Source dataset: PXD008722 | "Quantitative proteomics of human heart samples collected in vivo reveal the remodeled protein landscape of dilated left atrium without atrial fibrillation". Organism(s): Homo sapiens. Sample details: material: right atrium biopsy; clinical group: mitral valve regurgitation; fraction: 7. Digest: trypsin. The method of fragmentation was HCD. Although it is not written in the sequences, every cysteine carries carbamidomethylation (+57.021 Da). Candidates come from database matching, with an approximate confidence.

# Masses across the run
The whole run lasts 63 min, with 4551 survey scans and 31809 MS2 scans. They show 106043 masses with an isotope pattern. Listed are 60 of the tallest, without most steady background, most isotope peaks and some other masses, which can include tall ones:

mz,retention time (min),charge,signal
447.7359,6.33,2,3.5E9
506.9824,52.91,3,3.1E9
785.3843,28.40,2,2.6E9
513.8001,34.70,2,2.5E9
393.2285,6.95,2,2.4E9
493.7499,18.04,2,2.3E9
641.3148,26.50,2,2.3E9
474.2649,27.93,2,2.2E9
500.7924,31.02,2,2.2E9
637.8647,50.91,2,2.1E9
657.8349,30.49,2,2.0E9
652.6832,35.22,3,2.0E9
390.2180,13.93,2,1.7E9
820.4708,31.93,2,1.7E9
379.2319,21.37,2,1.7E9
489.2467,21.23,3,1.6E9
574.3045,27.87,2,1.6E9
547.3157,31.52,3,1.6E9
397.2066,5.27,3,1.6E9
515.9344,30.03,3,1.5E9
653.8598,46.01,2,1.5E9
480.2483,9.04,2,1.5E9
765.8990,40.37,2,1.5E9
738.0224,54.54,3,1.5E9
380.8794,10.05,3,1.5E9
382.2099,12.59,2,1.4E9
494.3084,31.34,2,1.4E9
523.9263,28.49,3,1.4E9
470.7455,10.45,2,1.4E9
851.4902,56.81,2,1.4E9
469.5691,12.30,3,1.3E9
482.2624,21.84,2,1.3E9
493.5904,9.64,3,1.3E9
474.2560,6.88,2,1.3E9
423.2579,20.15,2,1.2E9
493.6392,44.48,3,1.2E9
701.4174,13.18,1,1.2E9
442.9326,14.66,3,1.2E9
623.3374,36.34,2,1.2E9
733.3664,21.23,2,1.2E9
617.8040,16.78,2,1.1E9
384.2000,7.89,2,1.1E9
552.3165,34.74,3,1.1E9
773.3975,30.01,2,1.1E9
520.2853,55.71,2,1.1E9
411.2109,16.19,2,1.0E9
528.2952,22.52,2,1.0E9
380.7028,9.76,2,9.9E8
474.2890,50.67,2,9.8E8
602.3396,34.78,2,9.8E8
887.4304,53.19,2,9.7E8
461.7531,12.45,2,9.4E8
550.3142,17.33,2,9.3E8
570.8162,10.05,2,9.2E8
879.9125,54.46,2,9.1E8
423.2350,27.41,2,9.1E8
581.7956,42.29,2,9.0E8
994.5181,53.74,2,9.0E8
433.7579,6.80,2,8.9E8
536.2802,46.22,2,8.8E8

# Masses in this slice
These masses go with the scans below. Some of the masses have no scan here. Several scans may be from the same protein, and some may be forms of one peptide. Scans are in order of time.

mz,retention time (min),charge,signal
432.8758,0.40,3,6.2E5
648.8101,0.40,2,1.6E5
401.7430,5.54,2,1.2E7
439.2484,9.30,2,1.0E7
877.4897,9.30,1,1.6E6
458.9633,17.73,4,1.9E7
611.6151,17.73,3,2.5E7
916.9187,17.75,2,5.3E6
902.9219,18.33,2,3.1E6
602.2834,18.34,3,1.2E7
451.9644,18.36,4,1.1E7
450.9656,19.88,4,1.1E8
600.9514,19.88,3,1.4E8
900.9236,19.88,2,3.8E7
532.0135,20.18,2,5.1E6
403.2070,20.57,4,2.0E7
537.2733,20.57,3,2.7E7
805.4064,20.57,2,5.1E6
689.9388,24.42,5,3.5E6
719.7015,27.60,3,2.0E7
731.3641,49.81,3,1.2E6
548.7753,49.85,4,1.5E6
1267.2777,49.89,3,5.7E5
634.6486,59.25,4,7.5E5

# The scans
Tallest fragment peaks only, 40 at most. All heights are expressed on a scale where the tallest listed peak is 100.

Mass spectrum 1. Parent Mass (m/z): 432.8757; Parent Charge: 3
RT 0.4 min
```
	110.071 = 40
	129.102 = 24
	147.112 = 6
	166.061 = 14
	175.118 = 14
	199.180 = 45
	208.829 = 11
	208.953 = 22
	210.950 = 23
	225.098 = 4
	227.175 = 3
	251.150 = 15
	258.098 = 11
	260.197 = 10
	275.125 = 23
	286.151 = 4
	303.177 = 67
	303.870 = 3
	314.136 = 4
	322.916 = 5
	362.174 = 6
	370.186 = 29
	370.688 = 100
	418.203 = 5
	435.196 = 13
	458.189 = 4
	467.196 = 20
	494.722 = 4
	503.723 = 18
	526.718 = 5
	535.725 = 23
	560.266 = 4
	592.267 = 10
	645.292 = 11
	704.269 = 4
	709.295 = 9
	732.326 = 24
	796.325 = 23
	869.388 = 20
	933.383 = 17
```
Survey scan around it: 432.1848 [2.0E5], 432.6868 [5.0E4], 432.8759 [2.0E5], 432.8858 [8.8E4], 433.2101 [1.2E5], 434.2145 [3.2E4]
Peak annotations: 110.071 -> Imm-H, 175.118 -> y1, 199.180 -> a2, 225.098 -> int(HS), 227.175 -> b2, 251.150 -> b4^2+, 275.125 -> int(HH), 286.151 -> y2-NH3, 303.177 -> y2, 418.203 -> y3, 435.196 -> y8-CH4SO^2+, 458.189 -> y8-H2O^2+, 467.196 -> y8^2+, 503.723 -> y9-CH4SO^2+, 526.718 -> y9-H2O^2+, 535.725 -> y9^2+, 560.266 -> y10-CH4SO^2+, 592.267 -> y10^2+, 645.292 -> y6-CH4SO, 709.295 -> y6, 732.326 -> y7-CH4SO, 796.325 -> y7, 869.388 -> y8-CH4SO, 933.383 -> y8
Plausible peptides: {"IIHHSGSM(ox)DQR": "confident"}
Source protein: 1-phosphatidylinositol 4,5-bisphosphate phosphodiesterase delta-1 (PLCD1, P51178)

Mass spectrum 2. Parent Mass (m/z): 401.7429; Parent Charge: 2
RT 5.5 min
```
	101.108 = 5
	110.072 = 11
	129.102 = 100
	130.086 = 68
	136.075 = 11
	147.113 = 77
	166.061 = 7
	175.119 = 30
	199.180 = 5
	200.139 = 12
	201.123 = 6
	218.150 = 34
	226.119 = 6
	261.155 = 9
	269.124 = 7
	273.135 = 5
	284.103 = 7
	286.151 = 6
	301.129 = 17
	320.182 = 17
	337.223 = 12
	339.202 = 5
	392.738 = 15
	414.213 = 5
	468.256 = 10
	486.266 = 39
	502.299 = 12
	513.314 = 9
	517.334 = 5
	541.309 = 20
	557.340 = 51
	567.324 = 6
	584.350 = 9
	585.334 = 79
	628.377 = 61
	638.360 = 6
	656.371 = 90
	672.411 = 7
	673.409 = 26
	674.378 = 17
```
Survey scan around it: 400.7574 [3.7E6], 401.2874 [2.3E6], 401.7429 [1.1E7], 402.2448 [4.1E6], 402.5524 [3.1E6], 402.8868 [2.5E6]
Peak annotations: 101.108 -> Imm-K, 129.102 -> y1-H2O, 130.086 -> y1-NH3, 147.113 -> y1, 200.139 -> y2-H2O, 201.123 -> y2-NH3, 218.150 -> y2, 269.124 -> b2-NH3, 286.151 -> b2, 337.223 -> y6^2+, 392.738 -> precursor-H2O^2+, 468.256 -> b4-H2O, 486.266 -> b4, 517.334 -> y5, 557.340 -> a5, 567.324 -> b5-H2O, 585.334 -> b5, 628.377 -> a6, 638.360 -> b6-H2O, 656.371 -> b6
Plausible peptides: {"ERVTVAK": "confident"}
Source protein: Serine/threonine-protein kinase 38-like (STK38L, Q9Y2H1)

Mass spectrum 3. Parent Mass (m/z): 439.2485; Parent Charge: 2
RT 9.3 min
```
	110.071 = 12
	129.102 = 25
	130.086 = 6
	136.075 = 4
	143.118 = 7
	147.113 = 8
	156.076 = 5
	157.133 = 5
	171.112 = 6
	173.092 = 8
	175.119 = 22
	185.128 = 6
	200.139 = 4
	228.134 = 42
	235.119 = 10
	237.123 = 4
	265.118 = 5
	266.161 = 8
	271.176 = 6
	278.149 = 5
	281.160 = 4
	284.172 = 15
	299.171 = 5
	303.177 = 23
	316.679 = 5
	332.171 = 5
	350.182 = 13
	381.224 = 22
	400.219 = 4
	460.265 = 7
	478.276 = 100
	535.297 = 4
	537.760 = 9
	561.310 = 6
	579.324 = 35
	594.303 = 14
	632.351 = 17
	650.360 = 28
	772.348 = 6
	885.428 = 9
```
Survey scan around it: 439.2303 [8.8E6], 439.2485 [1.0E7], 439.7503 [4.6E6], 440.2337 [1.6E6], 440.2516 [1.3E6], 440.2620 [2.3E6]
Peak annotations: 110.071 -> Imm-H, 129.102 -> y1-H2O, 130.086 -> y1-NH3, 143.118 -> int(GL-CO), 147.113 -> y1, 157.133 -> int(LA-CO), 171.112 -> int(GL), 173.092 -> int(AT), 185.128 -> int(LA), 200.139 -> a3, 228.134 -> b3, 235.119 -> int(PH), 266.161 -> y2-H2O, 271.176 -> a4, 281.160 -> b4-H2O, 284.172 -> y2, 299.171 -> b4, 316.679 -> y6-H2O^2+, 332.171 -> int(PPH), 381.224 -> y3, 400.219 -> b5, 460.265 -> y4-H2O, 478.276 -> y4, 561.310 -> y5-H2O, 579.324 -> y5, 632.351 -> y6-H2O, 650.360 -> y6
Plausible peptides: {"GGLATPPHK": "confident"}
Source protein: Nascent polypeptide-associated complex subunit alpha, muscle-specific form (NACA, E9PAV3)

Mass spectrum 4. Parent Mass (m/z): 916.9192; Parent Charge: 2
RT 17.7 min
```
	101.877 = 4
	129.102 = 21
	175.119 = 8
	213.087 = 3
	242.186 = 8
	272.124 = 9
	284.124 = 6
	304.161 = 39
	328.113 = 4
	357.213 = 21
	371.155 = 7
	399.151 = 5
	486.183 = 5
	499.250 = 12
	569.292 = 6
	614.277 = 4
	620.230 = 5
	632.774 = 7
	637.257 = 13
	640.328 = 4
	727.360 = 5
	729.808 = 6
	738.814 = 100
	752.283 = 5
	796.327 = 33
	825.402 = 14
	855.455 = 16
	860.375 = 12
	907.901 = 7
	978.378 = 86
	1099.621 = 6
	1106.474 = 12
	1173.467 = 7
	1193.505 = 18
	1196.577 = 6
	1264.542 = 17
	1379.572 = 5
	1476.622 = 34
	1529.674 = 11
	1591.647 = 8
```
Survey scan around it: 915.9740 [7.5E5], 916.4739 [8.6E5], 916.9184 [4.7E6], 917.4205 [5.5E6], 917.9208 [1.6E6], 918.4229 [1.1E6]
Peak annotations: 175.119 -> y1, 213.087 -> int(DP), 242.186 -> b2, 284.124 -> int(PDA), 304.161 -> y2, 328.113 -> int(DPD), 357.213 -> b3, 371.155 -> int(PDAS), 399.151 -> int(DPDA), 499.250 -> int(PDASK), 569.292 -> b5, 620.230 -> y4-NH3, 632.774 -> y10^2+, 637.257 -> y4, 640.328 -> b6, 727.360 -> b7, 729.808 -> y12-H2O^2+, 738.814 -> y12^2+, 752.283 -> y5, 796.327 -> y13^2+, 855.455 -> b8, 860.375 -> y14^2+, 978.378 -> y7, 1106.474 -> y8, 1193.505 -> y9, 1196.577 -> b11, 1264.542 -> y10, 1379.572 -> y11, 1476.622 -> y12, 1529.674 -> b13, 1591.647 -> y13
Plausible peptides: {"IKDPDASKPEDW(diox)DER": "probable"}
Source protein: Calreticulin (CALR, P27797)

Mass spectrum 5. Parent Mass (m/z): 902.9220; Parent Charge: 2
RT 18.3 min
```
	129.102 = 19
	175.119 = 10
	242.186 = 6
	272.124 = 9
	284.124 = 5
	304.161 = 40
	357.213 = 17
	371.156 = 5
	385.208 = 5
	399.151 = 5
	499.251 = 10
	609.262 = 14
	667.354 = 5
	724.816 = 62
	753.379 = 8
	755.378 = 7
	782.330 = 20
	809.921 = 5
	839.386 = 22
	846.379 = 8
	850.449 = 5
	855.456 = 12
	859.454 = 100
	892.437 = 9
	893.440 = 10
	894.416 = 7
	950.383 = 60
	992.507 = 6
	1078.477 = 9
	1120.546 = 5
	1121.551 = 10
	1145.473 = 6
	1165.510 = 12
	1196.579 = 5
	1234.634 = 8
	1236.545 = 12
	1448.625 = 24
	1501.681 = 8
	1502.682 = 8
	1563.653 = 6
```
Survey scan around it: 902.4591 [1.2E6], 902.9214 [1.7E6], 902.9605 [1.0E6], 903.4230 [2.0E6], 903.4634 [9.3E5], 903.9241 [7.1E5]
Relative to scan 4, the neutral mass is about 27.99 Da lighter. Shared peaks include scan 4's b2, b3, b8, b11, y1 and y2. Moved by the same mass: that scan's b13 to 1501.681, y4 to 609.262, y7 to 950.383, y8 to 1078.477, y9 to 1165.510.
Peak annotations: 175.119 -> y1, 242.186 -> b2, 284.124 -> int(PDA), 304.161 -> y2, 357.213 -> b3, 371.156 -> int(PDAS), 399.151 -> int(DPDA), 499.251 -> int(PDASK), 609.262 -> y4, 724.816 -> y12^2+, 782.330 -> y13^2+, 846.379 -> y14^2+, 855.456 -> b8, 950.383 -> y7, 1078.477 -> y8, 1165.510 -> y9, 1196.579 -> b11, 1236.545 -> y10, 1448.625 -> y12, 1501.681 -> b13, 1502.682 -> b13 isotope, 1563.653 -> y13
Plausible peptides: {"IKDPDASKPEDW(kyn)DER": "probable"}
Source protein: Calreticulin (CALR, P27797)

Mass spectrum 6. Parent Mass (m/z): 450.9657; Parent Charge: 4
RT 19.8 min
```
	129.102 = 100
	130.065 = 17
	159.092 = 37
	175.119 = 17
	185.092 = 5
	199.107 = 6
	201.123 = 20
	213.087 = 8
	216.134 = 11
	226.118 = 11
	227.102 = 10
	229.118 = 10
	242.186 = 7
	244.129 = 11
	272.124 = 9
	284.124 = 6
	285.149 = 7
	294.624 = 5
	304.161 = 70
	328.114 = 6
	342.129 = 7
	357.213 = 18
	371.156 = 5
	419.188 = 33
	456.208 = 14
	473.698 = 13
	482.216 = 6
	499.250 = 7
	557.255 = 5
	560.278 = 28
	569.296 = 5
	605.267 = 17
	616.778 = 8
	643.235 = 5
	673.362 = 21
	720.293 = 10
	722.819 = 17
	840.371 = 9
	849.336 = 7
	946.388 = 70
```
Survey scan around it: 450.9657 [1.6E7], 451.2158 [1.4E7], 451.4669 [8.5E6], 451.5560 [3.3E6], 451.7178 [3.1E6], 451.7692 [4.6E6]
Compared with scan 5, the neutral mass is about 4.00 Da lighter. Recurring here: scan 5's b2, b3, y1 and y2. Shifted by that mass, divided by the ion's charge: scan 5's y4 to 605.267, y7 to 946.388, y12^2+ to 722.819.
Peak annotations: 159.092 -> Imm-W, 175.119 -> y1, 185.092 -> int(DP-CO), 199.107 -> int(PE-CO), 213.087 -> int(DP), 216.134 -> int(SK), 227.102 -> int(PE), 242.186 -> b2, 244.129 -> int(KD), 284.124 -> int(PDA), 285.149 -> b5^2+, 294.624 -> y4-NH3^2+, 304.161 -> y2, 328.114 -> int(DPD), 342.129 -> int(PED), 357.213 -> b3, 371.156 -> int(PDAS), 419.188 -> y3, 456.208 -> int(KDPD), 473.698 -> y7^2+, 482.216 -> y12^3+, 499.250 -> int(PDASK), 569.296 -> b5, 605.267 -> y4, 616.778 -> y10^2+, 643.235 -> int(PEDWD), 720.293 -> y5, 722.819 -> y12^2+, 849.336 -> y6, 946.388 -> y7
Plausible peptides: {"IKDPDASKPEDWDER": "confident"}
Source protein: Calreticulin (CALR, P27797)

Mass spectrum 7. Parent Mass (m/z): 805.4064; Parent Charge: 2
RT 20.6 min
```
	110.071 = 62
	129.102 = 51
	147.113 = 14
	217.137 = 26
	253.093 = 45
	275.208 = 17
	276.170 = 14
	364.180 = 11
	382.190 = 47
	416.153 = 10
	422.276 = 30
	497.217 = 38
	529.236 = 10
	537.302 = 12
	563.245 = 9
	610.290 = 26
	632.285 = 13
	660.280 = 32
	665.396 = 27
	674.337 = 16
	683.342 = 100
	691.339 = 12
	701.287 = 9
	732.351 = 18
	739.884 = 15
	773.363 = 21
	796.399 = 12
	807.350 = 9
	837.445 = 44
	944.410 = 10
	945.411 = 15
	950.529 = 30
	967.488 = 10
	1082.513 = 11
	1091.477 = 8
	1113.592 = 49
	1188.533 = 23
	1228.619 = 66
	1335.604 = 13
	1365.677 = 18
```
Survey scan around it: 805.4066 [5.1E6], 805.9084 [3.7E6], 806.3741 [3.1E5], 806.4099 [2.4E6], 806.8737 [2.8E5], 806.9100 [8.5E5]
Peak annotations: 110.071 -> Imm-H, 129.102 -> y1-H2O, 147.113 -> y1, 217.137 -> a2, 253.093 -> int(HD), 275.208 -> y2, 276.170 -> int(FK), 364.180 -> b3-H2O, 382.190 -> b3, 416.153 -> int(HDY), 422.276 -> y3, 497.217 -> b4, 529.236 -> int(LHDY), 537.302 -> y4, 632.285 -> a5, 660.280 -> b5, 665.396 -> y5, 674.337 -> y11-H2O^2+, 683.342 -> y11^2+, 732.351 -> b12^2+, 739.884 -> y12^2+, 773.363 -> b6, 796.399 -> precursor-H2O^2+, 837.445 -> y7, 945.411 -> b8, 950.529 -> y8, 1113.592 -> y9, 1188.533 -> b10, 1228.619 -> y10, 1335.604 -> b11, 1365.677 -> y11
Plausible peptides: {"MLHDYIGDKDFKK": "confident"}
Source protein: Puromycin-sensitive aminopeptidase (NPEPPS, P55786) (or a close relative)

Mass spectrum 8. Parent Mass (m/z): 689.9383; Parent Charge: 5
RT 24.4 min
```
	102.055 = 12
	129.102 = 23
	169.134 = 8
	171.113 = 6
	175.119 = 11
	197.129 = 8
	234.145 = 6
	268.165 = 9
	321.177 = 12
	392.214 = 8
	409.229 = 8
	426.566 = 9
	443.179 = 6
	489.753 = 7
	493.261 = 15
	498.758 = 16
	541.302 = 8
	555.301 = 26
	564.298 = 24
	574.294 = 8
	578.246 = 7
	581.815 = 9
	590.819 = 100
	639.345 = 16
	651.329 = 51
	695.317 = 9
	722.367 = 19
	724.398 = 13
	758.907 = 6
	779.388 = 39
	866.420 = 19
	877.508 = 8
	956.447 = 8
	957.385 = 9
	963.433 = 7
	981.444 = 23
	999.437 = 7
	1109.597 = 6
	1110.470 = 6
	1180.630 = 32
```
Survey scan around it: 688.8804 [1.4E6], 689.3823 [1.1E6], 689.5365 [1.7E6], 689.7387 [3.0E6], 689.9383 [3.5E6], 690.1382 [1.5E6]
Peak annotations: 102.055 -> Imm-E, 129.102 -> y1-H2O, 169.134 -> int(PV-CO), 171.113 -> int(GI), 197.129 -> int(PV), 234.145 -> y2, 268.165 -> int(APV), 321.177 -> y3, 392.214 -> y4, 426.566 -> b13^3+, 443.179 -> int(PTED), 489.753 -> b10-H2O^2+, 493.261 -> y5, 498.758 -> b10^2+, 555.301 -> b11^2+, 564.298 -> y6, 581.815 -> b12-H2O^2+, 590.819 -> b12^2+, 639.345 -> b13^2+, 651.329 -> y7, 722.367 -> y8, 724.398 -> b15^2+, 758.907 -> b16-H2O^2+, 779.388 -> y9, 866.420 -> y10, 963.433 -> y11-H2O, 981.444 -> y11, 1109.597 -> b11, 1180.630 -> b12
Plausible peptides: {"KVDGISHTSALAPVASSPKECPTEDSGASATASSK via the M+2 peak": "probable"}
Source protein: Nascent polypeptide-associated complex subunit alpha, muscle-specific form (NACA, E9PAV3)

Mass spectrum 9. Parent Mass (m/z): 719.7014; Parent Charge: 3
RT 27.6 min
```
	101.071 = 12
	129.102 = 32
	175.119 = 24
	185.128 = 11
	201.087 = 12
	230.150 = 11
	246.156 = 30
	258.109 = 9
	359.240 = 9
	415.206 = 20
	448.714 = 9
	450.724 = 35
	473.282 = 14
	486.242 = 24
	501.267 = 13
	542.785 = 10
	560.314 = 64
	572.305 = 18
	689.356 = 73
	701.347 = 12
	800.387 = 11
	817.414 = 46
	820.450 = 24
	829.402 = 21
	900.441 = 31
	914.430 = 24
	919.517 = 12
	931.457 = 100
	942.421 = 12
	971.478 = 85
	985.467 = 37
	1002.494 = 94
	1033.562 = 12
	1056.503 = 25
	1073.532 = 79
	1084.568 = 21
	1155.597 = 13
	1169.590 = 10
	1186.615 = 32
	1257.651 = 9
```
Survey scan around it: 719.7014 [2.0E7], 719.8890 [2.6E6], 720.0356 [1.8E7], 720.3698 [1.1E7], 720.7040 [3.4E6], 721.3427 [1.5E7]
Peak annotations: 101.071 -> Imm-Q, 175.119 -> y1, 246.156 -> y2, 415.206 -> y3-NH3, 450.724 -> y7^2+, 486.242 -> y8^2+, 542.785 -> y9^2+, 900.441 -> y7, 971.478 -> y8, 1084.568 -> y9, 1155.597 -> y10
Plausible peptides: {"DPNGTFNPRALAQGPWWAR via the M+3 peak": "possible"}
Source protein: 1-phosphatidylinositol 4,5-bisphosphate phosphodiesterase delta-1 (PLCD1, P51178), if the peptide is right

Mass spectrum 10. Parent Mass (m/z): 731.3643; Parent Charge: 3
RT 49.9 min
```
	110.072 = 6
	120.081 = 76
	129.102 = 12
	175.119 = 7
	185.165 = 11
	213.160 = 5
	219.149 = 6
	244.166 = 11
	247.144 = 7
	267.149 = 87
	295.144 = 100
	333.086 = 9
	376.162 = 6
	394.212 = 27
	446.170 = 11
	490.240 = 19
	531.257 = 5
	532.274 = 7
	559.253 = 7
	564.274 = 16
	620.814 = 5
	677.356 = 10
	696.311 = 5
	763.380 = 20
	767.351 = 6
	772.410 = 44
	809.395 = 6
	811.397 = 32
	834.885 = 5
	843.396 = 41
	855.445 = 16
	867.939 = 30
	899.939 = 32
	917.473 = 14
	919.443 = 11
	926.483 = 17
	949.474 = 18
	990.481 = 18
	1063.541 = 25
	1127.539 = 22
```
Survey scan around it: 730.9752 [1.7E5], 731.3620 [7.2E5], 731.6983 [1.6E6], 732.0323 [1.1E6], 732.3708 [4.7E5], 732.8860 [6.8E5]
Peak annotations: 110.072 -> Imm-H, 120.081 -> Imm-F, 175.119 -> y1, 185.165 -> int(VL-CO), 213.160 -> int(VL), 219.149 -> int(FV-CO), 247.144 -> int(FV), 267.149 -> a2, 295.144 -> b2, 333.086 -> int(CGD), 376.162 -> y2-NH3, 394.212 -> b3, 446.170 -> int(LCGD), 490.240 -> y3, 532.274 -> y9-CH4SO^2+, 564.274 -> y9^2+, 620.814 -> y10^2+, 677.356 -> y11^2+, 763.380 -> y13^2+, 772.410 -> y6, 811.397 -> y14-CH4SO^2+, 834.885 -> y14-NH3^2+, 843.396 -> y14^2+, 855.445 -> y7-CH4SO, 867.939 -> y15-CH4SO^2+, 899.939 -> y15^2+, 917.473 -> y16-CH4SO^2+, 919.443 -> y7, 926.483 -> y8-CH4SO, 949.474 -> y16^2+, 990.481 -> y8, 1063.541 -> y9-CH4SO, 1127.539 -> y9
Plausible peptides: {"FFVLCGDLIHAM(ox)PGKPW(diox)R": "probable"}
Source protein: Serine/threonine-protein phosphatase CPPED1 (CPPED1, Q9BRF8)

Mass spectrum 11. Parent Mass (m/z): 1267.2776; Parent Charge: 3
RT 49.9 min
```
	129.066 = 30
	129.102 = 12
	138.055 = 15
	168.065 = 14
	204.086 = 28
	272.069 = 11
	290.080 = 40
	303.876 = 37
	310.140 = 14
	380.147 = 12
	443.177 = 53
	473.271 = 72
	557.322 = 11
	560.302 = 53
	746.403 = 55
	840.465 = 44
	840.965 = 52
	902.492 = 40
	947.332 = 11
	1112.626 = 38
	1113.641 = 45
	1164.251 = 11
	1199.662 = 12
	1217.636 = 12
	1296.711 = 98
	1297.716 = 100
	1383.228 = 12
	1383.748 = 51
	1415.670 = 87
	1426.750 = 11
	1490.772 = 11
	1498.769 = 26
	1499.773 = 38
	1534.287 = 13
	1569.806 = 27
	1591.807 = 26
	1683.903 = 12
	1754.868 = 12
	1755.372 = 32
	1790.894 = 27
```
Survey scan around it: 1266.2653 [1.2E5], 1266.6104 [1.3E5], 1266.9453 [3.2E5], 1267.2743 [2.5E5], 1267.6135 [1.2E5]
Peak annotations: 129.066 -> int(GA), 129.102 -> y1-H2O, 272.069 -> b2-H2O, 290.080 -> b2, 443.177 -> int(PTED), 473.271 -> y4, 560.302 -> y5, 746.403 -> y7, 902.492 -> y9, 947.332 -> b9, 1112.626 -> y11, 1199.662 -> y12, 1296.711 -> y13, 1297.716 -> y13 isotope, 1383.748 -> y14, 1498.769 -> y15, 1499.773 -> y15 isotope, 1569.806 -> y16
Plausible peptides: {"ECPTEDSGASATASSKGTLTYLADSPSPLGVSVSPQTK via the M+3 peak": "probable"}
Source protein: Nascent polypeptide-associated complex subunit alpha, muscle-specific form (NACA, E9PAV3)

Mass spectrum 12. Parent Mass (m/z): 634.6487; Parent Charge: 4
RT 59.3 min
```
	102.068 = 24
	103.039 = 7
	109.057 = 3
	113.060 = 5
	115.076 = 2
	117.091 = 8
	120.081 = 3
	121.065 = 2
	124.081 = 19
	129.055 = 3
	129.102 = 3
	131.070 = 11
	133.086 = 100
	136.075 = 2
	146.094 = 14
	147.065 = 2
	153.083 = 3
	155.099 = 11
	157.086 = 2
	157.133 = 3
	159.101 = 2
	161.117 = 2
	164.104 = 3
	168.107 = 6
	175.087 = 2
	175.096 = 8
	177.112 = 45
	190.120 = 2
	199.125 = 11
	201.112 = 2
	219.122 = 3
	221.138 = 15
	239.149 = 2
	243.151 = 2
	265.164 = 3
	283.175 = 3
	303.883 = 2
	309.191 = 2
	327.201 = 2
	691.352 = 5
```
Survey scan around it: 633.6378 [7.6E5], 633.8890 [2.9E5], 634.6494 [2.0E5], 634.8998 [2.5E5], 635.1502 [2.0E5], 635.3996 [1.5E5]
Peak annotations: none
Plausible peptides: unassigned

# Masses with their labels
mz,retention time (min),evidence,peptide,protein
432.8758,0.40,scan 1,IIHHSGSM(ox)DQR,PLCD1
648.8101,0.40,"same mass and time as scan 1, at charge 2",IIHHSGSM(ox)DQR,PLCD1
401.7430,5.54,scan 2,ERVTVAK,STK38L
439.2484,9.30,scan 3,GGLATPPHK,NACA
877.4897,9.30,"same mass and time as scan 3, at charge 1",GGLATPPHK,NACA
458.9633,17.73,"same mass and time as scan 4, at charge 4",IKDPDASKPEDW(diox)DER,CALR
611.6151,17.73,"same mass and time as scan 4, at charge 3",IKDPDASKPEDW(diox)DER,CALR
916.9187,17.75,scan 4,IKDPDASKPEDW(diox)DER,CALR
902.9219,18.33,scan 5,IKDPDASKPEDW(kyn)DER,CALR
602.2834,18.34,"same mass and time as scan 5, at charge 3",IKDPDASKPEDW(kyn)DER,CALR
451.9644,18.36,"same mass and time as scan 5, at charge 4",IKDPDASKPEDW(kyn)DER,CALR
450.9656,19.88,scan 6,IKDPDASKPEDWDER,CALR
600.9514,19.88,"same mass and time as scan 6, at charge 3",IKDPDASKPEDWDER,CALR
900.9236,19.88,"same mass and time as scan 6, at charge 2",IKDPDASKPEDWDER,CALR
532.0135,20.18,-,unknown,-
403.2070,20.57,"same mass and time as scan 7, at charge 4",MLHDYIGDKDFKK,NPEPPS (or a close relative)
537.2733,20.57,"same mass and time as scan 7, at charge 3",MLHDYIGDKDFKK,NPEPPS (or a close relative)
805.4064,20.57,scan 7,MLHDYIGDKDFKK,NPEPPS (or a close relative)
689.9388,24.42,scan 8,KVDGISHTSALAPVASSPKECPTEDSGASATASSK via the M+2 peak,NACA
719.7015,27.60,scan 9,DPNGTFNPRALAQGPWWAR via the M+3 peak (uncertain),"PLCD1, if the peptide is right"
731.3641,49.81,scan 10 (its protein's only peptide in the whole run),FFVLCGDLIHAM(ox)PGKPW(diox)R,CPPED1 (rests on one peptide)
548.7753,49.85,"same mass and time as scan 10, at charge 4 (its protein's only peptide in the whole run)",FFVLCGDLIHAM(ox)PGKPW(diox)R,CPPED1 (rests on one peptide)
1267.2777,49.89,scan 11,ECPTEDSGASATASSKGTLTYLADSPSPLGVSVSPQTK via the M+3 peak,NACA
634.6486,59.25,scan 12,unknown,-

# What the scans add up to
- Scans 3, 8 and 11: 3 peptides of Nascent polypeptide-associated complex subunit alpha, muscle-specific form (NACA, E9PAV3). These scans cover residues 750-806 and 1115-1123 of its 2078 residues.